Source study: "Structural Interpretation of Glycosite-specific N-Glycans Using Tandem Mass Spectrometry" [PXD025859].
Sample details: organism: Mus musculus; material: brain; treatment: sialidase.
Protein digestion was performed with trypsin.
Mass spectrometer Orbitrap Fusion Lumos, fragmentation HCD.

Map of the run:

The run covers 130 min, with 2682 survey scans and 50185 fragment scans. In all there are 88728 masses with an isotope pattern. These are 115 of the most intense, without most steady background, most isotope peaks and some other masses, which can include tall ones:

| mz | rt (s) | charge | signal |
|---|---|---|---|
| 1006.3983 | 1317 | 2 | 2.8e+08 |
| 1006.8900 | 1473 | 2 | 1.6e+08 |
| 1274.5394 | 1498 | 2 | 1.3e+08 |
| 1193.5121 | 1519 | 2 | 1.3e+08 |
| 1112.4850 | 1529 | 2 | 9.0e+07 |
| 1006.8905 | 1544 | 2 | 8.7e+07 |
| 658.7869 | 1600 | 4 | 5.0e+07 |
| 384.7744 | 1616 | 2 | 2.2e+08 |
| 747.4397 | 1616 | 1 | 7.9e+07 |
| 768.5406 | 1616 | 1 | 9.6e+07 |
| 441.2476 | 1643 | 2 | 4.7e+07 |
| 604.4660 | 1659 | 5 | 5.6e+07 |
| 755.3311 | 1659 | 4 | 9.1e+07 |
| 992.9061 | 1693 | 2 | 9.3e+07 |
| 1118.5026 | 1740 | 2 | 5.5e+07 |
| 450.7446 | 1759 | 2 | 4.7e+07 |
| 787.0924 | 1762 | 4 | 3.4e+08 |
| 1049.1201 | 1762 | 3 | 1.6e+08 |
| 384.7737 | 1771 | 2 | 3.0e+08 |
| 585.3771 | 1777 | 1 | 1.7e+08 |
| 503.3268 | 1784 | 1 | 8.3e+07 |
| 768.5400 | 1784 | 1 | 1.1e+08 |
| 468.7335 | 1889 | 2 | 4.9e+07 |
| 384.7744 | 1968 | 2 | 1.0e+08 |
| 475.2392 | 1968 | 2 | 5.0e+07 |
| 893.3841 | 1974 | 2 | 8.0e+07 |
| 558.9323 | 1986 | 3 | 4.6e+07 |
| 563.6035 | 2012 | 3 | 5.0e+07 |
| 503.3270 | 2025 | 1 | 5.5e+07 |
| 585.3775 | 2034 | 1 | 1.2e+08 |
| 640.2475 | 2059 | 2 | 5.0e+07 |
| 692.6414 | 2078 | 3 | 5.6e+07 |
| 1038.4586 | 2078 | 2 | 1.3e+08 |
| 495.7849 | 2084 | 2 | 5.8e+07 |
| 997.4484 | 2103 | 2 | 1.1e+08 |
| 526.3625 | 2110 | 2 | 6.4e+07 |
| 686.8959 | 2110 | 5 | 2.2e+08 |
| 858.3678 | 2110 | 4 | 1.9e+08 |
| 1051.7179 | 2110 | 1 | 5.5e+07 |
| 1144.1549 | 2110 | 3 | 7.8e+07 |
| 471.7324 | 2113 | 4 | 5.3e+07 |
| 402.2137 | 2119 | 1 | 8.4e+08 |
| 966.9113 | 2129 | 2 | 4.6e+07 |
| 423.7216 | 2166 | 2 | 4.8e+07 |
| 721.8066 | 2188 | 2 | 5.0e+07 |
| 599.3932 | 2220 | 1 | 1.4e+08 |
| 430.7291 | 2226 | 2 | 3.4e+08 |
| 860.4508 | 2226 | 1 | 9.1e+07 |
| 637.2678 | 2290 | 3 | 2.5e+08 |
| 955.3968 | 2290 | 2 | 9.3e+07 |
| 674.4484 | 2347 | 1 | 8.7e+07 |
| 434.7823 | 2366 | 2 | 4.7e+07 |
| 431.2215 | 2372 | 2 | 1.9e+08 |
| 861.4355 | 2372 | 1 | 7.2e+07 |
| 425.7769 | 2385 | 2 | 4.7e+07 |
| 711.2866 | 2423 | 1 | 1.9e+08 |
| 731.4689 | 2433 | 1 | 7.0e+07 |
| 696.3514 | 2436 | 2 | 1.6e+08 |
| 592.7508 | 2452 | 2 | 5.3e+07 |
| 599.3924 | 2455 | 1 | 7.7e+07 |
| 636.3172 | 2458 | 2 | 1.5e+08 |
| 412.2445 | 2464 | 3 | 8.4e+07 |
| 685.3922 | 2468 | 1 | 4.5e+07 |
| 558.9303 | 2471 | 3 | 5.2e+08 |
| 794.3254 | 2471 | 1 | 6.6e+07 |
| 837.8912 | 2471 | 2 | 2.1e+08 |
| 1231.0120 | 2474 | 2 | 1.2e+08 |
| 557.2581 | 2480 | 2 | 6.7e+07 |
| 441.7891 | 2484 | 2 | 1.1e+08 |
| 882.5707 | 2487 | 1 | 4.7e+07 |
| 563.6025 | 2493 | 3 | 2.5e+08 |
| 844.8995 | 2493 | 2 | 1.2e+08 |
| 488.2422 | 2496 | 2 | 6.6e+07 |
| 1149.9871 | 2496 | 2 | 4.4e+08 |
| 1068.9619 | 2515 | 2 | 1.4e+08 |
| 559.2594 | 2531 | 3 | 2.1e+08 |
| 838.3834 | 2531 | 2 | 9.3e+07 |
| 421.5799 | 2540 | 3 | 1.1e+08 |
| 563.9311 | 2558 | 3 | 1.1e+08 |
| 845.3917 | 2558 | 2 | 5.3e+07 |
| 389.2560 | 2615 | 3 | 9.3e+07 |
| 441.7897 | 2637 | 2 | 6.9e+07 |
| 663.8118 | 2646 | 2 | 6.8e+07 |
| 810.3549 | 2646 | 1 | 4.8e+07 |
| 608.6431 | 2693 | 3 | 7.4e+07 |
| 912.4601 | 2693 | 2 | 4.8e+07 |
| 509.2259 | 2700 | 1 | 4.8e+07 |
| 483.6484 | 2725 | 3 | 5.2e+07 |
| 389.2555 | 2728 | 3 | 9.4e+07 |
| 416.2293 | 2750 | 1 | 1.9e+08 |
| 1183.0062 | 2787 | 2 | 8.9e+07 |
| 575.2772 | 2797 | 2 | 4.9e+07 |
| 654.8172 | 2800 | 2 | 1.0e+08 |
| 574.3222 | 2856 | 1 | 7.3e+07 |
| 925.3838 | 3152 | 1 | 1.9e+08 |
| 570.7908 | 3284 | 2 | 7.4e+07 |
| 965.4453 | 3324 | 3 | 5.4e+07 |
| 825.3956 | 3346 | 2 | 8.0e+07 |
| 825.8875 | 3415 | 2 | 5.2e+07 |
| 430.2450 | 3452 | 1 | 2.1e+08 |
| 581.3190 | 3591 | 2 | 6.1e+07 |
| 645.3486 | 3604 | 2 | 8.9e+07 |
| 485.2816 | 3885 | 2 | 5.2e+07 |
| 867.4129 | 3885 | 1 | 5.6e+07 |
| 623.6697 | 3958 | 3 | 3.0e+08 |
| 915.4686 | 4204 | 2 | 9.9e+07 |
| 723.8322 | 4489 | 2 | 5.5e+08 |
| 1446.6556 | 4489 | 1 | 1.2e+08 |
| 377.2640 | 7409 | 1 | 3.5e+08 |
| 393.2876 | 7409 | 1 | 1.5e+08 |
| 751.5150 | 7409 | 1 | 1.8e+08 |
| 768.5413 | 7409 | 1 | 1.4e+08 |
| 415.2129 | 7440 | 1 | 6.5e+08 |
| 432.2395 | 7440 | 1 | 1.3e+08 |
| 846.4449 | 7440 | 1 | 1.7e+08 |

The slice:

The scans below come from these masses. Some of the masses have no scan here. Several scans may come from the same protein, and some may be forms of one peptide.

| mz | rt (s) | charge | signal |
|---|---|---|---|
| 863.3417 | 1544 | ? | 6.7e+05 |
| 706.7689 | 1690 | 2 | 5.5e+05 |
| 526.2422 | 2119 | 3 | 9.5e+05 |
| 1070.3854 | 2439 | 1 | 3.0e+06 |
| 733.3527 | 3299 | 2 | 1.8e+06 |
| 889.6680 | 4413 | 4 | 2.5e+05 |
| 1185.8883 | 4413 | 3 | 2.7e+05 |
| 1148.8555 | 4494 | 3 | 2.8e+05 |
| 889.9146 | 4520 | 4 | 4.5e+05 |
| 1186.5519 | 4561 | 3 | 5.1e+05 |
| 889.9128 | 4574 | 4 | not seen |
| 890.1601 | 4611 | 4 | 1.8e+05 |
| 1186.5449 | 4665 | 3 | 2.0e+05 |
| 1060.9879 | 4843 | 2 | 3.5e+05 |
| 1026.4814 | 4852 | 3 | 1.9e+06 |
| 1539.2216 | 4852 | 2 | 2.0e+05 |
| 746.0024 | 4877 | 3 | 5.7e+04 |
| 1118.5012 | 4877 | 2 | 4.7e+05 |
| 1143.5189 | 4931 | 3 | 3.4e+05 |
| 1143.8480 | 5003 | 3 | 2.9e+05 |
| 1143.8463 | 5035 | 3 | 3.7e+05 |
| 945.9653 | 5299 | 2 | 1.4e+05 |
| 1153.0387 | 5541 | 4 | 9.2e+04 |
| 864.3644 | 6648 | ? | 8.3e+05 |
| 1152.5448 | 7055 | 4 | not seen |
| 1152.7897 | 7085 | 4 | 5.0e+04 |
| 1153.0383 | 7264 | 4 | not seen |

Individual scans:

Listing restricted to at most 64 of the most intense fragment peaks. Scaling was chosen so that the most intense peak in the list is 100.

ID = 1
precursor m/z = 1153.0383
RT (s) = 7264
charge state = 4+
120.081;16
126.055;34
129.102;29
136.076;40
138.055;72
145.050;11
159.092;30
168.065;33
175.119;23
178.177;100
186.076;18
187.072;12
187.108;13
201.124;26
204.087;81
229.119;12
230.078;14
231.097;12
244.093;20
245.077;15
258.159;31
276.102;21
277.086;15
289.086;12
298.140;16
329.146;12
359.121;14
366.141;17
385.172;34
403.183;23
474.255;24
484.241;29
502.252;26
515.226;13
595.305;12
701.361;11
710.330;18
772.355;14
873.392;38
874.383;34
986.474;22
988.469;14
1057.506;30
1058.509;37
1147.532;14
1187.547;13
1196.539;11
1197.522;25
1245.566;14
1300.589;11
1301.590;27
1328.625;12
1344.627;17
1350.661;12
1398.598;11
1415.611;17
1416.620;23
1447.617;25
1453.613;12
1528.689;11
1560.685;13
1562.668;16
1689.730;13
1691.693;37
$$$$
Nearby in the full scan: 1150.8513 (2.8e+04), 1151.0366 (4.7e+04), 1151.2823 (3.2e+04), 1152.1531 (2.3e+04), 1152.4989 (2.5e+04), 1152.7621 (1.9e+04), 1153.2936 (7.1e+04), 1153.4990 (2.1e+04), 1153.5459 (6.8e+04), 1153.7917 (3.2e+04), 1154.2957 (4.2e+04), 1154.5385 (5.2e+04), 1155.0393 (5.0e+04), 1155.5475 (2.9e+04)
Leading candidate: VSDTVVEPYNATLSIHQLVENTDETYC(cam)IDN(deam)EALYDIC(cam)FR at M+1
ID confidence: about even
Other contenders: VSDTVVEPYN(deam)ATLSIHQLVENTDETYC(cam)IDNEALYDIC(cam)FR at M+1 [less likely]; VSDTVVEPYNATLSIHQ(deam)LVENTDETYC(cam)IDN(deam)EALYDIC(cam)FR [less likely]; VSDTVVEPYN(deam)ATLSIHQLVENTDETYC(cam)IDN(deam)EALYDIC(cam)FR [less likely]
Fragment ions (top candidate): 136.076 Imm-Y | 873.392 y6 | 1058.509 y8 iso1 | 385.172 b4-H2O | 1057.506 y8 | 484.241 b5-H2O | 1301.590 y10 | 502.252 b5 | 474.255 a5 | 175.119 y1 | 1416.620 y11 | 403.183 b4 | 986.474 y7 | 710.330 y5 | 120.081 Imm-F | 1689.730 y13 | 187.108 b2 | 595.305 y4 | 1398.598 y11-H2O

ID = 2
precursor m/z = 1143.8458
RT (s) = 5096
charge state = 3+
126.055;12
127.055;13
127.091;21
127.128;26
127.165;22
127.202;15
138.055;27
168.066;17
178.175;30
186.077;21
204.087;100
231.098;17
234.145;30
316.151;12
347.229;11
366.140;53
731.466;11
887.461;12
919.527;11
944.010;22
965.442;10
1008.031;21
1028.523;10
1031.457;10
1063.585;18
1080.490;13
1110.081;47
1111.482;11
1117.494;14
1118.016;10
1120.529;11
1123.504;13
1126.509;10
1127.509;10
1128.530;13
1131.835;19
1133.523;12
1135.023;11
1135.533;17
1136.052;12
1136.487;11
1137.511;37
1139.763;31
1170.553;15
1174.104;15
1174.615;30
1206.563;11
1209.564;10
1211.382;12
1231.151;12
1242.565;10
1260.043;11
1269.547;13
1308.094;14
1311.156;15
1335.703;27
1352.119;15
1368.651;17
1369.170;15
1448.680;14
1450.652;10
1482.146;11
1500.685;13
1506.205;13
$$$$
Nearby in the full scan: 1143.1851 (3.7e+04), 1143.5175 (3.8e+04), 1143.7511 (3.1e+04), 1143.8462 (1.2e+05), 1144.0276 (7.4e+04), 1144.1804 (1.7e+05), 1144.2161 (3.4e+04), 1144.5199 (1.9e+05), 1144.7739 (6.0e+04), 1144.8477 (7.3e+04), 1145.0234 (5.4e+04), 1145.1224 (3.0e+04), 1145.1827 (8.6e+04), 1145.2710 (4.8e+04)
Leading candidate: EC(cam)EN(deam)C(cam)DC(cam)LQ(deam)GFQLTHSLGGGTGSGMGTLLISK
ID confidence: highly likely
Fragment ions: 1110.081 y23++ | 1174.615 y24++ | 234.145 y2 | 1335.703 y15 | 944.010 y20++ | 1008.031 y21++ | 1063.585 y11 | 1368.651 y27++ | 1311.156 y26++ | 1448.680 y28++ | 1506.205 y29++ | 887.461 y19++ | 1211.382 b9 | 1231.151 y25++ | 731.466 y7 | 347.229 y3 | 919.527 y9

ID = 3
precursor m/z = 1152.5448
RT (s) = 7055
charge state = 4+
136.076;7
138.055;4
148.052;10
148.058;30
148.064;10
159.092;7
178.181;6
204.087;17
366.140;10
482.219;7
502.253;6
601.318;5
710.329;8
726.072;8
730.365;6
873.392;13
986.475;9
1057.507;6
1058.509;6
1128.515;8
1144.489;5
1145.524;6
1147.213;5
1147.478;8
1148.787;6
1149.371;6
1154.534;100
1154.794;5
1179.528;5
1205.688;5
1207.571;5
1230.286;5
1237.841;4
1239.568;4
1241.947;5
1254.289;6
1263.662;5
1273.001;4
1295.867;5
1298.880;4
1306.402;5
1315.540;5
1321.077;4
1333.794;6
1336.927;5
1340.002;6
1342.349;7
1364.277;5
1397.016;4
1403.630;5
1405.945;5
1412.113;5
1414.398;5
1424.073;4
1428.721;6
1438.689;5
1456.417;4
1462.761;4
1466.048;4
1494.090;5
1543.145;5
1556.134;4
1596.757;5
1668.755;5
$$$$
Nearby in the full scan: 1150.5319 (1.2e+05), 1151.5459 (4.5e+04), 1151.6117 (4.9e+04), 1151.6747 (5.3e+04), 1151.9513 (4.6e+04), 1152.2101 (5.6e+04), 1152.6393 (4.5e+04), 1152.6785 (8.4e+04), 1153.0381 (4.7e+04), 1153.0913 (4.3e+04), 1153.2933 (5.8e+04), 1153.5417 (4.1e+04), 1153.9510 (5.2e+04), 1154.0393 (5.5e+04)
Leading candidate: VSDTVVEPYNATLSIHQLVENTDETYC(cam)IDNEALYDIC(cam)FR
ID confidence: about even
Fragment ions: 873.392 y6 | 986.475 y7 | 710.329 y5 | 136.076 Imm-Y | 482.219 y3 | 502.253 b5 | 1058.509 y8 iso1 | 730.365 b7 | 1057.507 y8 | 601.318 b6 | 1596.757 b28++

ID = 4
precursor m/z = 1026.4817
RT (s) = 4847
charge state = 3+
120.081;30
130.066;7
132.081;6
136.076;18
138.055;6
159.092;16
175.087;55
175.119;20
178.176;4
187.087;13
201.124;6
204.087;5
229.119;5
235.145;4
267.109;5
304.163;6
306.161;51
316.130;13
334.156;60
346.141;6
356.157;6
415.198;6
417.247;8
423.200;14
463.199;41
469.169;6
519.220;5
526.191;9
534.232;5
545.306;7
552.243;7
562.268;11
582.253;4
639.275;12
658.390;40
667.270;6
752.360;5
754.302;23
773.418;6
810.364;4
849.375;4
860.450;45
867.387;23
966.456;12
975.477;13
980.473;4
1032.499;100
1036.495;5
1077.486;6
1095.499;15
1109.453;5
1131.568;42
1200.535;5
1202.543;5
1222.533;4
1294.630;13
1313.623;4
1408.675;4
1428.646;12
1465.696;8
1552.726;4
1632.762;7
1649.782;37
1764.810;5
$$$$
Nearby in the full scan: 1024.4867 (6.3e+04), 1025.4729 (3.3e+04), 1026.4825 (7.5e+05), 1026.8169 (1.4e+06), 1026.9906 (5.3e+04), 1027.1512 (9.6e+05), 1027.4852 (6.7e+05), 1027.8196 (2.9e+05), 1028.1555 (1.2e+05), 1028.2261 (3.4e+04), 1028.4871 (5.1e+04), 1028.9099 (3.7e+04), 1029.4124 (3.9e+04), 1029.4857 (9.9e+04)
Leading candidate: FWEVISDEHGIDPSGNYVGDSDLQLER
ID confidence: almost certain
Fragment ions: 1032.499 y9 | 334.156 b2 | 306.161 a2 | 860.450 y7 | 1131.568 y10 | 463.199 b3 | 658.390 y5 | 1649.782 y15 | 120.081 Imm-F | 175.119 y1 | 136.076 Imm-Y | 159.092 Imm-W | 423.200 internal HGID | 316.130 internal WE | 1294.630 y11 | 975.477 y8 | 1428.646 b12 | 562.268 b4 | 1465.696 y13 | 417.247 y3 | 545.306 y4 | 1632.762 y15-NH3 | 415.198 internal WEV | 356.157 internal PSGN | 773.418 y6 | 304.163 y2 | 469.169 internal SDEH | 201.124 internal IS | 229.119 internal EV | 1764.810 y16 | 1200.535 b10 | 519.220 internal PSGNY | 267.109 internal EH | 1036.495 y19++ | 1552.726 y14 | 1313.623 b11 | 1408.675 y12

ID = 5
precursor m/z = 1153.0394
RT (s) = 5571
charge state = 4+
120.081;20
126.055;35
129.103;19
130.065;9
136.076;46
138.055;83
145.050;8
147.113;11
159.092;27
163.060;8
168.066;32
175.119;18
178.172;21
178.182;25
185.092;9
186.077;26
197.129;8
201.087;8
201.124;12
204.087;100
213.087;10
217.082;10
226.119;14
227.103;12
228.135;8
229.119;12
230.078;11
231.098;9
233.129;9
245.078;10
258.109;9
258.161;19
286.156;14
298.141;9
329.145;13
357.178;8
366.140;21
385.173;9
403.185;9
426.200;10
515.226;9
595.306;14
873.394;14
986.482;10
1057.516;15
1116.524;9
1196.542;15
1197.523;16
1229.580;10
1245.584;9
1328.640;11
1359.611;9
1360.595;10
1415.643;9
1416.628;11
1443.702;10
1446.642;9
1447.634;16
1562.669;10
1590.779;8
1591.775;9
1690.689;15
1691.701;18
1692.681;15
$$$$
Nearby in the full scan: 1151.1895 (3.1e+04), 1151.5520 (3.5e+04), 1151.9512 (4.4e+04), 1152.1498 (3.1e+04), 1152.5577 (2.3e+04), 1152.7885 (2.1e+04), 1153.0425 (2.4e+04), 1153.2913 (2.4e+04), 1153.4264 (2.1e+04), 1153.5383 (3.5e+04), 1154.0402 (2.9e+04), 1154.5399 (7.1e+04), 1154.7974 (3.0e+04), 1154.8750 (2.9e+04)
Leading candidate: VSDTVVEPYN(deam)ATLSIHQLVENTDETYC(cam)IDNEALYDIC(cam)FR at M+1
ID confidence: about even
Other contenders: VSDTVVEPYNATLSIHQLVENTDETYC(cam)IDN(deam)EALYDIC(cam)FR at M+1 [less likely]
Fragment ions (top candidate): 136.076 Imm-Y | 120.081 Imm-F | 175.119 y1 | 1197.523 y19-H2O++ | 1057.516 y8 | 873.394 y6 | 595.306 y4 | 1328.640 b24++ | 986.482 y7 | 1415.643 y11 | 385.173 b4-H2O | 1591.775 b15 iso1 | 403.185 b4 | 1590.779 b15

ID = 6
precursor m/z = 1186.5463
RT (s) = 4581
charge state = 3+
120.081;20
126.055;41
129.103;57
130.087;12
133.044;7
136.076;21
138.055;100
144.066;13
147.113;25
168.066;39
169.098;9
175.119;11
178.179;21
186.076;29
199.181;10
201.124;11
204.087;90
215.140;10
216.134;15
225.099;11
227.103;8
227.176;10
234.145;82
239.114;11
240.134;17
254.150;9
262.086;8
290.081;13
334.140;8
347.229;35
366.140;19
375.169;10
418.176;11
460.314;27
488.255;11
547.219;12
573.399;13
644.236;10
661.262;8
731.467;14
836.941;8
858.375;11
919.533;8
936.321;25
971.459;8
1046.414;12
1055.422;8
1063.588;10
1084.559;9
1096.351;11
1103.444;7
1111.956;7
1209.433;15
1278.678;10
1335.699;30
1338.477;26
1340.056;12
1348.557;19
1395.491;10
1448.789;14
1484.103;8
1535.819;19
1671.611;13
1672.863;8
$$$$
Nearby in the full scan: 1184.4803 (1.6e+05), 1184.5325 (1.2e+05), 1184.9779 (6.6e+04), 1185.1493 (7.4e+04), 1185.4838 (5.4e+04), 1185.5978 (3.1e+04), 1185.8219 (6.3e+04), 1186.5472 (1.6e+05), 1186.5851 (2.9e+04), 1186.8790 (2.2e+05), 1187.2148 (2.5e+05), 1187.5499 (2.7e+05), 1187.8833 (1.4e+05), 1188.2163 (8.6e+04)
Against scan 2, the neutral mass is about 128.10 Da heavier. Recurring here: scan 2's y2, y3, y7, y9, y11 and y15.
Leading candidate: KEC(cam)ENC(cam)DC(cam)LQ(deam)GFQ(deam)LTHSLGGGTGSGMGTLLISK
ID confidence: almost certain
Fragment ions: 234.145 y2 | 129.103 y1-H2O | 347.229 y3 | 1335.699 y15 | 460.314 y4 | 1338.477 b10 | 147.113 y1 | 936.321 b7 | 120.081 Imm-F | 1535.819 y17 | 1348.557 b25++ | 240.134 b2-H2O | 216.134 y2-H2O | 1209.433 b9 | 731.467 y7 | 1448.789 y16 | 1671.611 b13 | 573.399 y5 | 290.081 internal EC(cam) | 130.087 y1-NH3 | 1046.414 b17-H2O++ | 547.219 b4 | 239.114 internal TH | 1096.351 b8 | 201.124 internal SL | 225.099 internal HS | 418.176 b3 | 227.176 internal LL | 1395.491 b11 | 199.181 internal LL-CO | 644.236 b5-NH3 | 1063.588 y11 | 215.140 internal LT | 1278.678 y14 | 919.533 y9 | 1055.422 b17++ | 661.262 b5 | 1672.863 y18 | 334.140 internal Q(deam)GF | 1484.103 b28-H2O++ | 836.941 y18++ | 262.086 internal EC(cam)-CO | 1103.444 b18-NH3++ | 1111.956 b18++ | 133.044 Imm-C(cam)

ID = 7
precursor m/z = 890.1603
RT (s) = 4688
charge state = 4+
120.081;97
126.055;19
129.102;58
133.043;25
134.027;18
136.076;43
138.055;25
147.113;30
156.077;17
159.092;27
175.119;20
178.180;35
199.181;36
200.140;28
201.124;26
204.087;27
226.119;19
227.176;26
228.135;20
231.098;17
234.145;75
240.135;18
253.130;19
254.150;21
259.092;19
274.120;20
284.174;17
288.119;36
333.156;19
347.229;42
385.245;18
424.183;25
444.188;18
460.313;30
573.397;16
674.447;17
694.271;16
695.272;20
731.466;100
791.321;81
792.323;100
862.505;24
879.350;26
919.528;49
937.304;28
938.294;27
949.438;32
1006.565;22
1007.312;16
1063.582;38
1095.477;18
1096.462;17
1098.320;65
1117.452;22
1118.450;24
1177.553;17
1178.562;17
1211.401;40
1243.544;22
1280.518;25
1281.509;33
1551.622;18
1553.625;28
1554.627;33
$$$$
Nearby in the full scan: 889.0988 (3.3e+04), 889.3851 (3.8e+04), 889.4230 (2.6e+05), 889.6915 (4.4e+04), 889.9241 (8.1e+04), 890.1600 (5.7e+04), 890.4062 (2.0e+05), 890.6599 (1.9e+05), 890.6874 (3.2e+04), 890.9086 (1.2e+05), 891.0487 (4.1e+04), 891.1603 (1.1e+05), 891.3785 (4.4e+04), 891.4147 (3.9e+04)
Leading candidate: KEC(cam)EN(deam)C(cam)DC(cam)LQ(deam)GFQLTHSLGGGTGSGMGTLLISK
ID confidence: about even
Other contenders: KEC(cam)EN(deam)C(cam)DC(cam)LQGFQ(deam)LTHSLGGGTGSGMGTLLISK [less likely]; KEC(cam)EN(deam)C(cam)DC(cam)LQGFQLTHSLGGGTGSGMGTLLISK at M+1 [less likely]
Fragment ions (top candidate): 731.466 y7 | 120.081 Imm-F | 234.145 y2 | 129.102 y1-H2O | 919.528 y9 | 347.229 y3 | 1063.582 y11 | 147.113 y1 | 460.313 y4 | 937.304 b7 | 133.043 Imm-C(cam) | 862.505 y8 | 1006.565 y10 | 228.135 internal LGG | 333.156 internal GFQ | 385.245 internal GTLL | 240.135 b2-H2O | 674.447 y6 | 573.397 y5

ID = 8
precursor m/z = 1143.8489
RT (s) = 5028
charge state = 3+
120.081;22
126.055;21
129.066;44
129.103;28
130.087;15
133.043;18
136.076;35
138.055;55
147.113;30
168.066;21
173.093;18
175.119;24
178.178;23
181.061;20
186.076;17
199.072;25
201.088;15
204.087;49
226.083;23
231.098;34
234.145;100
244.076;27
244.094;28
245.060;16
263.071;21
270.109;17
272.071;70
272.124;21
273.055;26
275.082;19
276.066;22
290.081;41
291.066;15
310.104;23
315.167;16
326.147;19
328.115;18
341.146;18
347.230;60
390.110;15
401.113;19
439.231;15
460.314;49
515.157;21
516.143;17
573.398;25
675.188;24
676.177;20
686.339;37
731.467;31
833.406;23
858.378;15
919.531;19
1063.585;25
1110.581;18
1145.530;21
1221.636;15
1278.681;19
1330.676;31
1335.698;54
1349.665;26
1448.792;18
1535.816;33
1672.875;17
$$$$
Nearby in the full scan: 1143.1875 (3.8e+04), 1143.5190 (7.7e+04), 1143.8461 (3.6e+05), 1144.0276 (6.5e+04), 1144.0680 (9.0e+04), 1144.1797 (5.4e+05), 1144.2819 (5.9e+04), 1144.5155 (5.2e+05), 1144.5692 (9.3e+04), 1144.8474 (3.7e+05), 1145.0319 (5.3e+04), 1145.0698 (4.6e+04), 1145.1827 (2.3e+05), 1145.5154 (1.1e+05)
Leading candidate: EC(cam)ENC(cam)DC(cam)LQGFQ(deam)LTHSLGGGTGSGMGTLLISK at M+1
ID confidence: more likely than not
Other contenders: EC(cam)ENC(cam)DC(cam)LQ(deam)GFQ(deam)LTHSLGGGTGSGMGTLLISK [less likely]; EC(cam)ENC(cam)DC(cam)LQ(deam)GFQLTHSLGGGTGSGMGTLLISK at M+1 [less likely]
Fragment ions (top candidate): 234.145 y2 | 272.071 b2-H2O | 347.230 y3 | 1335.698 y15 | 460.314 y4 | 290.081 b2 | 1535.816 y17 | 731.467 y7 | 147.113 y1 | 244.094 internal EN | 129.103 y1-H2O | 573.398 y5 | 1063.585 y11 | 675.188 b5-H2O | 226.083 internal EN-H2O | 276.066 internal C(cam)D | 120.081 Imm-F | 515.157 b4-H2O | 676.177 b5-NH3 | 401.113 b3-H2O | 919.531 y9 | 275.082 internal NC(cam) | 1278.681 y14 | 326.147 internal THS | 1110.581 y23++ | 133.043 Imm-C(cam) | 1448.792 y16 | 1672.875 y18 | 516.143 b4-NH3 | 315.167 internal SLGG | 439.231 internal LTHS | 130.087 y1-NH3 | 390.110 internal NC(cam)D

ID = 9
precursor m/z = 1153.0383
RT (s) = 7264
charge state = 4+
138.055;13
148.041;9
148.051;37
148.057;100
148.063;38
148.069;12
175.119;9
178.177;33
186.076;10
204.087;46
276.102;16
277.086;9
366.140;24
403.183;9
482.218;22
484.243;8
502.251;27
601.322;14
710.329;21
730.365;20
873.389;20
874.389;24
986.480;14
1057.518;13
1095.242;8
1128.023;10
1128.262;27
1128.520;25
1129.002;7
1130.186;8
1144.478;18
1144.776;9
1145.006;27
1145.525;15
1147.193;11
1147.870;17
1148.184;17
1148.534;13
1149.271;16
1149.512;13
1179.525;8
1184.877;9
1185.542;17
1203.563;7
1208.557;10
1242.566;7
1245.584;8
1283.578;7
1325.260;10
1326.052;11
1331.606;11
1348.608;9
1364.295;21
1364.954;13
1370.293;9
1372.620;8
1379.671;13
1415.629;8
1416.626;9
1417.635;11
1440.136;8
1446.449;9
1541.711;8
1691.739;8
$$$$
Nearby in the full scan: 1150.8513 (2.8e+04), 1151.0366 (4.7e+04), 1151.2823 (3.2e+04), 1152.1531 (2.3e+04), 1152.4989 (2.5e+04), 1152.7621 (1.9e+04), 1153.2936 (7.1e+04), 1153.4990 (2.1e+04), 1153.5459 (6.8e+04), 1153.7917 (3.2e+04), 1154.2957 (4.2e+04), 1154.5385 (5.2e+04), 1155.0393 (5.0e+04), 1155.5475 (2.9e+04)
Leading candidate: VSDTVVEPYN(deam)ATLSIHQLVENTDETYC(cam)IDNEALYDIC(cam)FR at M+1
ID confidence: more likely than not
Other contenders: VSDTVVEPYNATLSIHQ(deam)LVENTDETYC(cam)IDNEALYDIC(cam)FR at M+1 [less likely]
Fragment ions (top candidate): 502.251 b5 | 874.389 y6 iso1 | 482.218 y3 | 710.329 y5 | 730.365 b7 | 873.389 y6 | 601.322 b6 | 986.480 y7 | 1057.518 y8 | 1148.534 precursor-NH3++++ | 1417.635 y11 iso2 | 1128.023 y38++++ | 175.119 y1 | 1416.626 y11 iso1 | 403.183 b4 | 1415.629 y11 | 484.243 b5-H2O | 1283.578 y10-NH3

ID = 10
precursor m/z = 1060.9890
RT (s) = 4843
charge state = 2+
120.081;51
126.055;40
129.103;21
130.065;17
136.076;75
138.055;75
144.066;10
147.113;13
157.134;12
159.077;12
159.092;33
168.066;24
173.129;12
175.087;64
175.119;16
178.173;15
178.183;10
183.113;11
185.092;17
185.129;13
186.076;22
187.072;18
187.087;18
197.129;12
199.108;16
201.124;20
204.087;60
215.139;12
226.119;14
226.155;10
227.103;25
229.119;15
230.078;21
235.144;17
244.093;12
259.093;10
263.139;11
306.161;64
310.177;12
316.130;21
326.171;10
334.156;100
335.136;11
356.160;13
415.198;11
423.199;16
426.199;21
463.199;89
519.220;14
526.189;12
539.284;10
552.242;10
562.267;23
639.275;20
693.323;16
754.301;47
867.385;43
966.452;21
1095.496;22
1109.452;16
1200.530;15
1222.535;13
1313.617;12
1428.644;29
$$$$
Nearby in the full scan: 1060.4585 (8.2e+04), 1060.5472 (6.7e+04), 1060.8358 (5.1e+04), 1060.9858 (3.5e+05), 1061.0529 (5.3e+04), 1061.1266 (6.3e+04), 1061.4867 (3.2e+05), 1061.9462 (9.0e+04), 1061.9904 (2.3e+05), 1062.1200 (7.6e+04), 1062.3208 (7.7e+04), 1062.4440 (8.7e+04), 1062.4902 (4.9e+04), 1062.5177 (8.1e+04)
Relative to scan 4, this peptide measures about 956.46 Da lighter. The peaks in common include scan 4's b2, b3, b4, b10, b11 and b12. Moved by the same mass: that scan's y15 to 693.323 (y7 here).
Leading candidate: FWEVISDEHGIDPSGNYVG
ID confidence: more likely than not
Fragment ions: 334.156 b2 | 463.199 b3 | 136.076 Imm-Y | 306.161 a2 | 120.081 Imm-F | 159.092 Imm-W | 1428.644 b12 | 562.267 b4 | 423.199 internal HGID | 693.323 y7 | 1200.530 b10 | 519.220 internal PSGNY | 356.160 internal PSGN | 1313.617 b11 | 335.136 internal GNY | 415.198 internal WEV | 326.171 internal IDP

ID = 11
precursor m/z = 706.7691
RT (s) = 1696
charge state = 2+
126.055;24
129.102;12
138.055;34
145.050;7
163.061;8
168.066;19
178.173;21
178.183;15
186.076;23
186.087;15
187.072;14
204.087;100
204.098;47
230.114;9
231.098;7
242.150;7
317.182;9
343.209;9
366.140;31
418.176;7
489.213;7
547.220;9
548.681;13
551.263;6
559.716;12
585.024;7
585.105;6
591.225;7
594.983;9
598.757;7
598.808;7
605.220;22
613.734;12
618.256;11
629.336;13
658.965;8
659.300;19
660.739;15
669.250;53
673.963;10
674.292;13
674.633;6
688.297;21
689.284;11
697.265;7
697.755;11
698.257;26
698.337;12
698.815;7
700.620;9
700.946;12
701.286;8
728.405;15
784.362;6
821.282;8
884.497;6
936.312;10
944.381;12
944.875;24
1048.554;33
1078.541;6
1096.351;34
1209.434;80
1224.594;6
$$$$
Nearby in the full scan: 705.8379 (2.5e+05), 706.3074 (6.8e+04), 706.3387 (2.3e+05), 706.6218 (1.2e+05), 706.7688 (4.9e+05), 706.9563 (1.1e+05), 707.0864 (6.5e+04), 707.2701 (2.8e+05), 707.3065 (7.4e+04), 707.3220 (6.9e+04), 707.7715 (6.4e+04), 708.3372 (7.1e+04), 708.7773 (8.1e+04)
Against scan 6, the neutral mass is about 2145.09 Da lighter. Shared peaks include that scan's b3, b4, b7, b8 and b9.
Leading candidate: KEC(cam)ENC(cam)DC(cam)LQG
ID confidence: almost certain
Fragment ions: 1209.434 b9 | 669.250 b10++ | 204.098 y2 | 1096.351 b8 | 698.257 precursor-NH3++ | 605.220 b9++ | 186.087 y2-H2O | 660.739 b10-NH3++ | 187.072 y2-NH3 | 548.681 b8++ | 697.755 precursor-H2O++ | 936.312 b7 | 317.182 y3 | 547.220 b4 | 418.176 b3

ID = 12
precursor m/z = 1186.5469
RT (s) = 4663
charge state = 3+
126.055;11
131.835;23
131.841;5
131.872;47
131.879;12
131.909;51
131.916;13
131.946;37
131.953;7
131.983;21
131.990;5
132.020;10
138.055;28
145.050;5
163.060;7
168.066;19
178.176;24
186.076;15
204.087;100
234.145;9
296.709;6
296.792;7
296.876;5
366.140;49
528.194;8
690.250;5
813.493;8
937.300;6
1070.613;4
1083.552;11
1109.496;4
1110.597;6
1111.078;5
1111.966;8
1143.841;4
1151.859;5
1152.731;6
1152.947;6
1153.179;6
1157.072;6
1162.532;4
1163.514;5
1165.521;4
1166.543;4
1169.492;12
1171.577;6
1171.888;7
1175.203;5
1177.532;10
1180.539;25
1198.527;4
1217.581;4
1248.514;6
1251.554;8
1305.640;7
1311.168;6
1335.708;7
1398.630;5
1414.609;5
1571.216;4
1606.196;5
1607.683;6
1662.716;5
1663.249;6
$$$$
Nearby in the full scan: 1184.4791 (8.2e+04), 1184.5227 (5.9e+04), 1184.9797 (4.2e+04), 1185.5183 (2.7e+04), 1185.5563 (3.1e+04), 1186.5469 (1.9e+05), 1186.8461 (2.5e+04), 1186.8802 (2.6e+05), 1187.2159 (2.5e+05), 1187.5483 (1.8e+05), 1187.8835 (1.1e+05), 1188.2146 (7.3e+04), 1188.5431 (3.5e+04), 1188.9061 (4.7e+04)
Leading candidate: no confident match

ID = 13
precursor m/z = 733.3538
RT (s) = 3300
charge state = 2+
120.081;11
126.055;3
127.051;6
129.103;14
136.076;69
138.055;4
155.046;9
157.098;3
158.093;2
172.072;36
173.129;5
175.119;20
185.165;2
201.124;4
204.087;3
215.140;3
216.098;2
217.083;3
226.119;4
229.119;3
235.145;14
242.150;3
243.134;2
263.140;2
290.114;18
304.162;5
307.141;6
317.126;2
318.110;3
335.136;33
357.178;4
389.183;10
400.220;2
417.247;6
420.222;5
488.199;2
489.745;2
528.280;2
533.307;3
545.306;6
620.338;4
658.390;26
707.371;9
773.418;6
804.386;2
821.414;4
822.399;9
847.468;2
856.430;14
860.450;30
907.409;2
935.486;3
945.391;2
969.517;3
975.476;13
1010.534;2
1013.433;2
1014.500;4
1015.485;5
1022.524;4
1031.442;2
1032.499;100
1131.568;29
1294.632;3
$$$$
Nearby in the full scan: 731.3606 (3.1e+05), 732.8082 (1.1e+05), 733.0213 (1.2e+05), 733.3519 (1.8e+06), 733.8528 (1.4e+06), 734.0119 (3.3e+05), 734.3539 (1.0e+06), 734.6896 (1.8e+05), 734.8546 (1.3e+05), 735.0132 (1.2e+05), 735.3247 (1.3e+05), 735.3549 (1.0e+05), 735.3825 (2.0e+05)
Against scan 4, the neutral mass is about 1611.73 Da lighter. Recurring here: scan 4's y4, y5, y6, y7, y8, y9, y10 and y11.
Leading candidate: GNYVGDSDLQLER
ID confidence: almost certain
Fragment ions: 1032.499 y9 | 136.076 Imm-Y | 172.072 b2 | 335.136 b3 | 860.450 y7 | 1131.568 y10 | 658.390 y5 | 175.119 y1 | 235.145 internal YV-CO | 129.103 internal VG-CO | 975.476 y8 | 155.046 b2-NH3 | 773.418 y6 | 417.247 y3 | 307.141 a3 | 545.306 y4 | 304.162 y2 | 201.124 internal DL-CO | 357.178 internal DLQ | 1294.632 y11 | 157.098 internal VG | 318.110 b3-NH3 | 242.150 internal LQ | 215.140 internal LE-CO | 229.119 internal DL | 1031.442 b10-H2O | 263.140 internal YV | 158.093 y1-NH3 | 400.220 y3-NH3 | 317.126 b3-H2O | 243.134 internal LE | 528.280 y4-NH3

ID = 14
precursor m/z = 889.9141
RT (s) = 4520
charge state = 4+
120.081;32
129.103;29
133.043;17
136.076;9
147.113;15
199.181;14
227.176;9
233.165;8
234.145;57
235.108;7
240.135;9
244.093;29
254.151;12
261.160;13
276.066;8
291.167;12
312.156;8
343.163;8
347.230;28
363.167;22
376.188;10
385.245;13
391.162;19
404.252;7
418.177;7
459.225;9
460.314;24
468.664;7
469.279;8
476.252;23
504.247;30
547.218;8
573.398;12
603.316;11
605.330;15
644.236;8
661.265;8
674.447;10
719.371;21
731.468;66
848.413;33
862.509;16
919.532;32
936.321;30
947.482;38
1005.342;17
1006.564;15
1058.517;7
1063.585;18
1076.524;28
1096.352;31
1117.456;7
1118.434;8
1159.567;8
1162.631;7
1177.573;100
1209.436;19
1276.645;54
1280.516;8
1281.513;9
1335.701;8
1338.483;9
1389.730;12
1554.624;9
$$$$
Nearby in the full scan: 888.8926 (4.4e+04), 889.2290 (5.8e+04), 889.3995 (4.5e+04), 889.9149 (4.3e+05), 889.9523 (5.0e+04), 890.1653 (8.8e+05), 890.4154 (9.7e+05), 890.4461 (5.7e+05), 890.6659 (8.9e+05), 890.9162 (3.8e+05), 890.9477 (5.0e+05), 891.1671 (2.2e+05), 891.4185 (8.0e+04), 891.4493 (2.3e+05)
Relative to scan 6, the neutral mass is about 0.99 Da lighter. Recurring here: scan 6's y2, y3, y4, y5, y7, y9, y11 and y15.
Leading candidate: KEC(cam)ENC(cam)DC(cam)LQ(deam)GFQLTHSLGGGTGSGMGTLLISK
ID confidence: more likely than not
Other contenders: KEC(cam)ENC(cam)DC(cam)LQGFQ(deam)LTHSLGGGTGSGMGTLLISK [less likely]; KEC(cam)ENC(cam)DC(cam)LQGFQLTHSLGGGTGSGMGTLLISK at M+1 [less likely]
Fragment ions (top candidate): 731.468 y7 | 234.145 y2 | 919.532 y9 | 120.081 Imm-F | 1096.352 b8 | 936.321 b7 | 129.103 y1-H2O | 347.230 y3 | 460.314 y4 | 1209.436 b9 | 1063.585 y11 | 133.043 Imm-C(cam) | 862.509 y8 | 147.113 y1 | 1006.564 y10 | 385.245 internal GTLL | 573.398 y5 | 674.447 y6 | 240.135 b2-H2O | 1338.483 b10 | 547.218 b4 | 644.236 b5-NH3 | 1335.701 y15 | 661.265 b5 | 418.177 b3 | 468.664 b7++

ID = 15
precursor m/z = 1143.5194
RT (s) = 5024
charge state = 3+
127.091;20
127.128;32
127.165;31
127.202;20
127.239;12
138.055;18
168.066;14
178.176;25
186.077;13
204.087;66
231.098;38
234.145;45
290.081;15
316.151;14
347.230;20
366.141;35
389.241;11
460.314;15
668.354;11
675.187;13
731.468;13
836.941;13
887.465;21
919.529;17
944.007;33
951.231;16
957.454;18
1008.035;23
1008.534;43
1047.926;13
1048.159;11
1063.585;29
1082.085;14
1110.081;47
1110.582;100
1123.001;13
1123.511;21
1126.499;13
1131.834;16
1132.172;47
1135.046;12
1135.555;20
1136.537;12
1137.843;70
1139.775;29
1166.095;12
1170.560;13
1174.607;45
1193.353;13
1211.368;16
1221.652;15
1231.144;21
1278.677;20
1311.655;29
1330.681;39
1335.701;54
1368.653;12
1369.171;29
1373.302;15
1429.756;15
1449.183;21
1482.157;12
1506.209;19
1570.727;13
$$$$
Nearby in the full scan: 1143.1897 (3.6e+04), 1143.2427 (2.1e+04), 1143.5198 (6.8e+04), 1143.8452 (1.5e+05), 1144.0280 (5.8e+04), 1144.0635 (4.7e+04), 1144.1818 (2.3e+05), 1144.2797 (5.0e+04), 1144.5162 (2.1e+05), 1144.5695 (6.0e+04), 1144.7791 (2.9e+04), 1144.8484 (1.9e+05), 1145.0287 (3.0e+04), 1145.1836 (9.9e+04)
Relative to scan 2, this peptide measures about 0.98 Da lighter. Shared peaks include that scan's y11, y15, y19++, y20++, y21++, y23++, y24++ and y25++.
Leading candidate: EC(cam)ENC(cam)DC(cam)LQ(deam)GFQLTHSLGGGTGSGMGTLLISK
ID confidence: highly likely
Other contenders: EC(cam)ENC(cam)DC(cam)LQGFQ(deam)LTHSLGGGTGSGMGTLLISK [less likely]
Fragment ions (top candidate): 1110.582 y23++ iso1 | 1137.843 precursor-NH3+++ | 1335.701 y15 | 1110.081 y23++ | 1174.607 y24++ | 234.145 y2 | 1008.534 y21++ iso1 | 944.007 y20++ | 1063.585 y11 | 1008.035 y21++ | 887.465 y19++ | 1231.144 y25++ | 347.230 y3 | 1278.677 y14 | 919.529 y9 | 951.231 b7-NH3 | 290.081 b2 | 1221.652 y13 | 460.314 y4 | 836.941 y18++ | 731.468 y7 | 675.187 b5-H2O | 1193.353 b9-NH3 | 1166.095 y24-NH3++ | 668.354 y15++

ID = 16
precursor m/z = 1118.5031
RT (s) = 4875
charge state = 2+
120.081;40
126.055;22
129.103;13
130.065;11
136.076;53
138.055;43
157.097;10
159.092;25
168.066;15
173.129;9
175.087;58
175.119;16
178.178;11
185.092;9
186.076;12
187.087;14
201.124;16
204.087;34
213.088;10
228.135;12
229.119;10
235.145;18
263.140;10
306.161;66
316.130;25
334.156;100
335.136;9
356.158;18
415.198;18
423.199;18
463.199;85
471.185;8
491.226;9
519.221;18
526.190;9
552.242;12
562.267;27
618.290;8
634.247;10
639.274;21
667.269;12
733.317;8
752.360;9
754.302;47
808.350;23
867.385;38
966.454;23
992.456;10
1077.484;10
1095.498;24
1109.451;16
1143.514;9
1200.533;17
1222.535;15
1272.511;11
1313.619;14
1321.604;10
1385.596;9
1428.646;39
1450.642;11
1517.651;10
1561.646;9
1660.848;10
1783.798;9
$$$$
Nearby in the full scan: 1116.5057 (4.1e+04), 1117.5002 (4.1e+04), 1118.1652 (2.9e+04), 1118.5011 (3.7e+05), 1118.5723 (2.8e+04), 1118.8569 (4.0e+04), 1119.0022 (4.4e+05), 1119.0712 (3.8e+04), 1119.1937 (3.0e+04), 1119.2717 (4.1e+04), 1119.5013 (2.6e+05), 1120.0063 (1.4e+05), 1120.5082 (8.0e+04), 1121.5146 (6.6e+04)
Against scan 4, the neutral mass is about 841.43 Da lighter. The peaks in common include that scan's b2, b3, b4, b10, b11 and b12. Shifted by that mass: scan 4's y15 to 808.350 (y8 here).
Leading candidate: FWEVISDEHGIDPSGNYVGD
ID confidence: highly likely
Fragment ions: 334.156 b2 | 463.199 b3 | 306.161 a2 | 136.076 Imm-Y | 120.081 Imm-F | 1428.646 b12 | 562.267 b4 | 159.092 Imm-W | 808.350 y8 | 356.158 internal PSGN | 423.199 internal HGID | 415.198 internal WEV | 519.221 internal PSGNY | 1200.533 b10 | 1313.619 b11 | 1143.514 b9 | 1561.646 y15 | 1783.798 b16 | 335.136 internal GNY | 618.290 internal PSGNYV

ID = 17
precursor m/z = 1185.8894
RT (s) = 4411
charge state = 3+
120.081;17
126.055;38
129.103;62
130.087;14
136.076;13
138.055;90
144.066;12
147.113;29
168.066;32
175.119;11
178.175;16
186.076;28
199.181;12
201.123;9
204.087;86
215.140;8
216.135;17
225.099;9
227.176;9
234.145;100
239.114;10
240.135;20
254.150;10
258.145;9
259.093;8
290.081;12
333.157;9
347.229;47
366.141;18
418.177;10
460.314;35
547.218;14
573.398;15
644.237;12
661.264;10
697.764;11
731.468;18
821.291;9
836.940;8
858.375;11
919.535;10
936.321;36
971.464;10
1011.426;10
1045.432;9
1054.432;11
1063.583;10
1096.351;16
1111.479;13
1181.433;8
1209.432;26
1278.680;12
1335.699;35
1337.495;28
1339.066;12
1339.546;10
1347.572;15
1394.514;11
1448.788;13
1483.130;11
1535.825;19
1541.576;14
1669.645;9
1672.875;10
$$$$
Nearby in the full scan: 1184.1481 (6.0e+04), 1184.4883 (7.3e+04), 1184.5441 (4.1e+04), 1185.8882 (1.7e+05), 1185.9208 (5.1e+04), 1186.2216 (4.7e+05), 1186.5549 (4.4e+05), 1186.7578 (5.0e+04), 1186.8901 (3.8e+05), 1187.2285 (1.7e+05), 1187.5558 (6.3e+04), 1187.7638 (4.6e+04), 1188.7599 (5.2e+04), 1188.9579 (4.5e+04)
Relative to scan 6, the neutral mass is about 1.97 Da lighter. Shared peaks include that scan's y9, y11, y14, y15, y16, y17, y18 and y18++. Shifted by that mass, divided by the ion's charge: that scan's b13 to 1669.645, b17++ to 1054.432, b25++ to 1347.572.
Leading candidate: KEC(cam)ENC(cam)DC(cam)LQGFQLTHSLGGGTGSGMGTLLISK
ID confidence: almost certain
Fragment ions: 234.145 y2 | 129.103 y1-H2O | 347.229 y3 | 936.321 b7 | 460.314 y4 | 1335.699 y15 | 147.113 y1 | 1337.495 b10 | 1209.432 b9 | 240.135 b2-H2O | 1535.825 y17 | 731.468 y7 | 216.135 y2-H2O | 120.081 Imm-F | 1096.351 b8 | 1347.572 b25++ | 573.398 y5 | 130.087 y1-NH3 | 1541.576 b12 | 547.218 b4 | 1448.788 y16 | 1278.680 y14 | 644.237 b5-NH3 | 1339.066 b25-NH3++ | 199.181 internal LL-CO | 290.081 internal EC(cam) | 1483.130 b28-H2O++ | 1054.432 b17++ | 697.764 b11++ | 1394.514 b11 | 919.535 y9 | 1063.583 y11 | 239.114 internal TH | 1672.875 y18 | 418.177 b3 | 661.264 b5 | 1669.645 b13 | 227.176 internal LL | 821.291 b6 | 225.099 internal HS | 258.145 b2 | 201.123 internal SL | 1045.432 b17-H2O++ | 333.157 internal QGF | 215.140 internal LT | 836.940 y18++ | 1181.433 a9

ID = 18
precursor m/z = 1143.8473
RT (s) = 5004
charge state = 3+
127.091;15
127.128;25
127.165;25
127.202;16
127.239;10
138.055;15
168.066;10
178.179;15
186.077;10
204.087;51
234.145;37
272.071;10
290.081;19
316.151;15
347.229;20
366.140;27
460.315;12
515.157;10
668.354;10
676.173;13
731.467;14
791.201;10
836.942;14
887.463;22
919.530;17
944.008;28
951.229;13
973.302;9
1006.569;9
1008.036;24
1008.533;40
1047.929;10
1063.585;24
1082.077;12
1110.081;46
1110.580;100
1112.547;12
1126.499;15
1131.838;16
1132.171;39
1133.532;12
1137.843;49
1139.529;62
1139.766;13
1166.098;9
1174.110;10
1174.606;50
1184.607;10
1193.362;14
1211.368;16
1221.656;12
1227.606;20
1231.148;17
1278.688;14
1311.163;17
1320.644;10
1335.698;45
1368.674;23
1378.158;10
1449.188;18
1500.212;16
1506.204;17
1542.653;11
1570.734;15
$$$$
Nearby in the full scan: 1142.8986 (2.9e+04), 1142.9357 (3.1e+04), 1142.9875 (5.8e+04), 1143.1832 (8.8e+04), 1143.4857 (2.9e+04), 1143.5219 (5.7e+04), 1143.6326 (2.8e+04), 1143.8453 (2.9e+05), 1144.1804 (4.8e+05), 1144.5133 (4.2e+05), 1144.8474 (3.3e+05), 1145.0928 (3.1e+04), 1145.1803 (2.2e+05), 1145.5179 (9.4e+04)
Same precursor as scan 2, but 2 min earlier. Shared peaks include that scan's y20++, y21++, y23++, y24++, y25++, y26++, y27++ and y29++.
Leading candidate: EC(cam)EN(deam)C(cam)DC(cam)LQ(deam)GFQLTHSLGGGTGSGMGTLLISK
ID confidence: highly likely
Fragment ions: 1110.580 y23++ iso1 | 1174.606 y24++ | 1137.843 precursor-H2O+++ | 1110.081 y23++ | 1335.698 y15 | 1008.533 y21++ iso1 | 234.145 y2 | 944.008 y20++ | 1063.585 y11 | 1008.036 y21++ | 1368.674 y27++ | 887.463 y19++ | 347.229 y3 | 290.081 b2 | 1311.163 y26++ | 919.530 y9 | 1231.148 y25++ | 1506.204 y29++ | 1211.368 b9 | 1570.734 y30++ | 1278.688 y14 | 731.467 y7 | 1193.362 b9-H2O | 836.942 y18++ | 951.229 b7-H2O | 676.173 b5-H2O | 1221.656 y13 | 460.315 y4 | 272.071 b2-H2O | 791.201 b6-H2O | 668.354 y15++ | 1006.569 y10 | 1166.098 y24-NH3++

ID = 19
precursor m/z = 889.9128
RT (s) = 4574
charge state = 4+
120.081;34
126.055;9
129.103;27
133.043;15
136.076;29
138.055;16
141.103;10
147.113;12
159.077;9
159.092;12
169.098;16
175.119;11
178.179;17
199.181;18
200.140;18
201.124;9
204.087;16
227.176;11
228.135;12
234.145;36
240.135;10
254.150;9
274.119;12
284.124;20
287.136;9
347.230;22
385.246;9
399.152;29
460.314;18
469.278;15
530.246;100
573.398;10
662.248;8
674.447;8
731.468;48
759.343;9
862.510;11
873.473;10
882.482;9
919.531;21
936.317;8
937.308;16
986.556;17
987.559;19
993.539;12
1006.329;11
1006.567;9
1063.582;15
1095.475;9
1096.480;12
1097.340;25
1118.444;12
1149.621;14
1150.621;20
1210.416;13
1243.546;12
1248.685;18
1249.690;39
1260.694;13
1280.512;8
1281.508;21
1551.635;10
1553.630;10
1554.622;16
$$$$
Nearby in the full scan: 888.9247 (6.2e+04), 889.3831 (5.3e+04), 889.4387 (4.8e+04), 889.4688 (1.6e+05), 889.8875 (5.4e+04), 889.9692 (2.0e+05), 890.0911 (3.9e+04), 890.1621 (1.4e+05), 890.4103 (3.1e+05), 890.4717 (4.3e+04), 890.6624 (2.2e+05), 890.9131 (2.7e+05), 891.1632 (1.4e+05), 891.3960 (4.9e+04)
Against scan 6, this peptide measures about 0.99 Da lighter. The peaks in common include that scan's y1, y2, y3, y4, y5, y7, y9 and y11.
Leading candidate: KEC(cam)EN(deam)C(cam)DC(cam)LQGFQLTHSLGGGTGSGMGTLLISK
ID confidence: highly likely
Fragment ions: 731.468 y7 | 234.145 y2 | 120.081 Imm-F | 129.103 y1-H2O | 1097.340 b8 | 347.230 y3 | 919.531 y9 | 460.314 y4 | 937.308 b7 | 1063.582 y11 | 133.043 Imm-C(cam) | 1210.416 b9 | 147.113 y1 | 228.135 internal LGG | 862.510 y8 | 573.398 y5 | 240.135 b2-H2O | 385.246 internal GTLL | 1006.567 y10 | 674.447 y6 | 662.248 b5

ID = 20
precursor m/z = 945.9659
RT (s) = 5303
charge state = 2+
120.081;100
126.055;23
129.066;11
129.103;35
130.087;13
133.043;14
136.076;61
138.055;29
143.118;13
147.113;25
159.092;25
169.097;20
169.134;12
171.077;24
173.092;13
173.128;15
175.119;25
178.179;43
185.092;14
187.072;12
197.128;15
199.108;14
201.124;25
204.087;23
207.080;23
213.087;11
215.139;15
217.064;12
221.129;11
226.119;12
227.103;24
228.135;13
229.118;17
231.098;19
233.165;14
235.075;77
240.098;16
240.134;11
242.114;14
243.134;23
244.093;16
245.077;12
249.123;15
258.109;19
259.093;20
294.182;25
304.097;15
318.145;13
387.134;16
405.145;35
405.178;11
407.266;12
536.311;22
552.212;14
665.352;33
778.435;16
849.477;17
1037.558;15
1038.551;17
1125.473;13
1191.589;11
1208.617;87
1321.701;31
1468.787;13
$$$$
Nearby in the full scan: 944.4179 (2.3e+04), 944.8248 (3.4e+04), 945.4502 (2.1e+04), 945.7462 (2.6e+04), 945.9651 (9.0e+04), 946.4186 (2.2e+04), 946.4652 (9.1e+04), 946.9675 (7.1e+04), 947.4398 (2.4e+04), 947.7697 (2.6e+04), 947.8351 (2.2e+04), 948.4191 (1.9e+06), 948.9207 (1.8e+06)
Leading candidate: M(ox)SSTFIGNSTAIQ(deam)ELFK
ID confidence: almost certain
Fragment ions: 120.081 Imm-F | 1208.617 y11 | 235.075 b2 | 405.145 b4-H2O | 129.103 y1-H2O | 665.352 y5 | 1321.701 y12 | 147.113 y1 | 294.182 y2 | 171.077 b2-CH4SO | 207.080 a2 | 243.134 internal IQ(deam) | 536.311 y4 | 259.093 internal Q(deam)E | 258.109 b3-CH4SO | 231.098 internal Q(deam)E-CO | 849.477 y7 | 778.435 y6 | 304.097 b3-H2O | 215.139 internal IQ(deam)-CO | 249.123 internal TF | 1037.558 y9 | 552.212 b5-H2O | 130.087 y1-NH3 | 173.092 internal TA | 407.266 y3 | 217.064 b2-H2O | 221.129 internal TF-CO | 1191.589 y11-NH3

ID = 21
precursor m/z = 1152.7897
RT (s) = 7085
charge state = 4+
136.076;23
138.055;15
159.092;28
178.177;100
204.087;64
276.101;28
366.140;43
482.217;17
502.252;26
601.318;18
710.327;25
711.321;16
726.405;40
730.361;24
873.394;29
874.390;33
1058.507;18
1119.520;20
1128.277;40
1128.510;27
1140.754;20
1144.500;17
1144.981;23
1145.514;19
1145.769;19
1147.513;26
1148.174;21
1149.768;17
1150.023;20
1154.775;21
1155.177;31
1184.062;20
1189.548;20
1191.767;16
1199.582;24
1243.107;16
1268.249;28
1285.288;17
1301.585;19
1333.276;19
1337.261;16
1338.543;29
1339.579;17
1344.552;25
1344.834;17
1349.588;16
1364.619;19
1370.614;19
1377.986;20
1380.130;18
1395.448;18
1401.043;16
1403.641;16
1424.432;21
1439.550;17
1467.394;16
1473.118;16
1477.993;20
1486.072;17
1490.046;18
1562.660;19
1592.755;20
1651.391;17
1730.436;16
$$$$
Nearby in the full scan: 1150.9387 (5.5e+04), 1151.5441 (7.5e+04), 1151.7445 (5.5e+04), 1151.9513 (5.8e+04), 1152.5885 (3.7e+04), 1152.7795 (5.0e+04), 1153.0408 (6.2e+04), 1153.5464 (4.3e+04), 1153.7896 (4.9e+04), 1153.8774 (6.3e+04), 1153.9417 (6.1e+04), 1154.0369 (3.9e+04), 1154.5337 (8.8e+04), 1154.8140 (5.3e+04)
Leading candidate: VSDTVVEPYNATLSIHQLVENTDETYC(cam)IDN(deam)EALYDIC(cam)FR
ID confidence: less likely
Fragment ions: 873.394 y6 | 502.252 b5 | 710.327 y5 | 730.361 b7 | 136.076 Imm-Y | 1301.585 y10 | 601.318 b6 | 482.217 y3

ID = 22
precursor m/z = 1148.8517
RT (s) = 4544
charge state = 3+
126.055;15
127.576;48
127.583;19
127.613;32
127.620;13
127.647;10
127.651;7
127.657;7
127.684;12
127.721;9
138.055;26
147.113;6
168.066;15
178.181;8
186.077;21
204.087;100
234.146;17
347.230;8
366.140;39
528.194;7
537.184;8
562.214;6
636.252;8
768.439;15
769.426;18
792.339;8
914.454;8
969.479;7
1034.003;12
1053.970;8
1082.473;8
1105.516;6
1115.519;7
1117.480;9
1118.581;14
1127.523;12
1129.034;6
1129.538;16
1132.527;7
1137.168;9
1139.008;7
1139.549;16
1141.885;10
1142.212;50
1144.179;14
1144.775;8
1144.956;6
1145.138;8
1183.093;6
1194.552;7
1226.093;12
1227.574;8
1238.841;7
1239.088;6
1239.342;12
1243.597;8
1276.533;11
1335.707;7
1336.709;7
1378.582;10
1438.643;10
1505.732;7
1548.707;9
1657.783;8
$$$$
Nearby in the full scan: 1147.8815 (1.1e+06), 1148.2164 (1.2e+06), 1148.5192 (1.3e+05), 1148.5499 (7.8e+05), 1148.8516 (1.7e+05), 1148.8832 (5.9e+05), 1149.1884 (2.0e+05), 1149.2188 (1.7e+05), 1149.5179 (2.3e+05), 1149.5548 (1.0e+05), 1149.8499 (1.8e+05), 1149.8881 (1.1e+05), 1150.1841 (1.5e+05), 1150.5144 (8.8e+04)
Leading candidate: EC(cam)ENC(cam)DC(cam)LQGFQ(deam)LTHSLGGGTGSGM(ox)GTLLISK
ID confidence: less likely
Other contenders: EC(cam)ENC(cam)DC(cam)LQGFQLTHSLGGGTGSGM(ox)GTLLISK at M+1 [less likely]
Fragment ions (top candidate): 234.146 y2 | 1118.581 y23++ | 347.230 y3 | 147.113 y1

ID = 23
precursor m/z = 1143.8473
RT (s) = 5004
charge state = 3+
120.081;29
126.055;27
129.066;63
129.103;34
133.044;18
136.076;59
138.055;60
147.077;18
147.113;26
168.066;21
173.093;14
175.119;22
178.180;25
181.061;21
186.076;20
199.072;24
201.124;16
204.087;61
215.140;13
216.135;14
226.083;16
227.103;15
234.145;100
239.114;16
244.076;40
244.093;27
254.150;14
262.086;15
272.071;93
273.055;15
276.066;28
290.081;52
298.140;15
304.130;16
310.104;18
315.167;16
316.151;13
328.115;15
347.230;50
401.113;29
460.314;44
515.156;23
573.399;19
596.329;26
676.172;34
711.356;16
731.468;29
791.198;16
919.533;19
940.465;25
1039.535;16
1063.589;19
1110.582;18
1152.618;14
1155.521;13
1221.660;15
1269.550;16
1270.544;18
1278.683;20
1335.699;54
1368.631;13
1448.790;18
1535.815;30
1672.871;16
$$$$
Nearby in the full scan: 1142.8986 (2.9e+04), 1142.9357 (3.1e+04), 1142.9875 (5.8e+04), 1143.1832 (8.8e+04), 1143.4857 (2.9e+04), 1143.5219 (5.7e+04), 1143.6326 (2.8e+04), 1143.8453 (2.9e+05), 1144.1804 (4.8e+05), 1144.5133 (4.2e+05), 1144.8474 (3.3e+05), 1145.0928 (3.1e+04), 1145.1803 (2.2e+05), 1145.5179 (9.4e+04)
Leading candidate: EC(cam)ENC(cam)DC(cam)LQGFQ(deam)LTHSLGGGTGSGMGTLLISK at M+1
ID confidence: less likely
Other contenders: EC(cam)ENC(cam)DC(cam)LQ(deam)GFQ(deam)LTHSLGGGTGSGMGTLLISK [less likely]; EC(cam)EN(deam)C(cam)DC(cam)LQGFQ(deam)LTHSLGGGTGSGMGTLLISK [less likely]; EC(cam)ENC(cam)DC(cam)LQ(deam)GFQLTHSLGGGTGSGMGTLLISK at M+1 [less likely]
Fragment ions (top candidate): 234.145 y2 | 272.071 b2-H2O | 1335.699 y15 | 290.081 b2 | 347.230 y3 | 460.314 y4 | 129.103 y1-H2O | 676.172 b5-NH3 | 1535.815 y17 | 120.081 Imm-F | 401.113 b3-H2O | 731.468 y7 | 276.066 internal C(cam)D | 244.093 internal EN | 147.113 y1 | 515.156 b4-H2O | 1278.683 y14 | 919.533 y9 | 573.399 y5 | 1063.589 y11 | 1448.790 y16 | 133.044 Imm-C(cam) | 1110.582 y23++ | 1672.871 y18 | 201.124 internal SL | 315.167 internal SLGG | 239.114 internal TH | 791.198 b6-NH3 | 226.083 internal EN-H2O | 1221.660 y13 | 262.086 a2 | 216.135 y2-H2O | 215.140 internal LT

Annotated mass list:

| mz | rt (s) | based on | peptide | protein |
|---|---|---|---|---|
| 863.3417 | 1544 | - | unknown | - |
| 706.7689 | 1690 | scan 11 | KEC(cam)ENC(cam)DC(cam)LQG | Tubb3 (or a close relative) |
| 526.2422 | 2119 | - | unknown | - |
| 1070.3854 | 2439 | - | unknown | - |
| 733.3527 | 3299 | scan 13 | GNYVGDSDLQLER | Tubb3 (or a close relative) |
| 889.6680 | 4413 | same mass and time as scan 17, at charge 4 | KEC(cam)ENC(cam)DC(cam)LQGFQLTHSLGGGTGSGMGTLLISK | Tubb3 (or a close relative) |
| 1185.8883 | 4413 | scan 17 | KEC(cam)ENC(cam)DC(cam)LQGFQLTHSLGGGTGSGMGTLLISK | Tubb3 (or a close relative) |
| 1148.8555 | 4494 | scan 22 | EC(cam)ENC(cam)DC(cam)LQGFQ(deam)LTHSLGGGTGSGM(ox)GTLLISK (only a guess) | Tubb3 (or a close relative), if the peptide is right |
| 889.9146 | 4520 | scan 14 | KEC(cam)ENC(cam)DC(cam)LQ(deam)GFQLTHSLGGGTGSGMGTLLISK (modification uncertain) | Tubb3 (or a close relative) |
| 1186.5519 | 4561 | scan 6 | KEC(cam)ENC(cam)DC(cam)LQ(deam)GFQ(deam)LTHSLGGGTGSGMGTLLISK | Tubb3 (or a close relative) |
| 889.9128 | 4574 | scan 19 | KEC(cam)EN(deam)C(cam)DC(cam)LQGFQLTHSLGGGTGSGMGTLLISK | Tubb3 (or a close relative) |
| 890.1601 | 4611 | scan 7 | KEC(cam)EN(deam)C(cam)DC(cam)LQ(deam)GFQLTHSLGGGTGSGMGTLLISK (modification uncertain) | Tubb3 (or a close relative) |
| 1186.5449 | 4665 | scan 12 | unknown | - |
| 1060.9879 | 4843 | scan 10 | FWEVISDEHGIDPSGNYVG (uncertain) | Tubb3 (or a close relative), if the peptide is right |
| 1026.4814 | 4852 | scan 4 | FWEVISDEHGIDPSGNYVGDSDLQLER | Tubb3 (or a close relative) |
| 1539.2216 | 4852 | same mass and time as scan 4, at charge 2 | FWEVISDEHGIDPSGNYVGDSDLQLER | Tubb3 (or a close relative) |
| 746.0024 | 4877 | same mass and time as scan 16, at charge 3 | FWEVISDEHGIDPSGNYVGD | Tubb3 (or a close relative) |
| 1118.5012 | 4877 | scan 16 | FWEVISDEHGIDPSGNYVGD | Tubb3 (or a close relative) |
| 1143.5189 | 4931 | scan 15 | EC(cam)ENC(cam)DC(cam)LQ(deam)GFQLTHSLGGGTGSGMGTLLISK (site uncertain) | Tubb3 (or a close relative) |
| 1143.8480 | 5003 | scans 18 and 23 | EC(cam)EN(deam)C(cam)DC(cam)LQ(deam)GFQLTHSLGGGTGSGMGTLLISK | Tubb3 (or a close relative) |
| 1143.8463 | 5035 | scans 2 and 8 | EC(cam)EN(deam)C(cam)DC(cam)LQ(deam)GFQLTHSLGGGTGSGMGTLLISK | Tubb3 (or a close relative) |
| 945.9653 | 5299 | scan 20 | M(ox)SSTFIGNSTAIQ(deam)ELFK | Tubb3 (or a close relative) |
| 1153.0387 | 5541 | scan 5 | VSDTVVEPYN(deam)ATLSIHQLVENTDETYC(cam)IDNEALYDIC(cam)FR at M+1 (only a guess) | Tubb3 (or a close relative), if the peptide is right |
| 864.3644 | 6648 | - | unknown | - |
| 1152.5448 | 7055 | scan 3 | VSDTVVEPYNATLSIHQLVENTDETYC(cam)IDNEALYDIC(cam)FR (uncertain) | Tubb3 (or a close relative), if the peptide is right |
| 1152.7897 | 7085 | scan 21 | VSDTVVEPYNATLSIHQLVENTDETYC(cam)IDN(deam)EALYDIC(cam)FR (only a guess) | Tubb3 (or a close relative), if the peptide is right |
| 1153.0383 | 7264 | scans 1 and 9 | VSDTVVEPYN(deam)ATLSIHQLVENTDETYC(cam)IDNEALYDIC(cam)FR at M+1 (uncertain) | Tubb3 (or a close relative) |

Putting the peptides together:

- Scans 2, 4, 6, 7, 8, 9, 11, 13, 14, 15, 16, 17, 18, 19, 20 and 23: 8 peptides of Tubulin beta-3 chain (Tubb3, Q9ERD7). These scans cover residues 20-46, 122-154, 175-213 and 363-379 of its 450 residues. Each could also come from a close relative. Scans 1, 3, 5, 10, 21 and 22 may belong here too.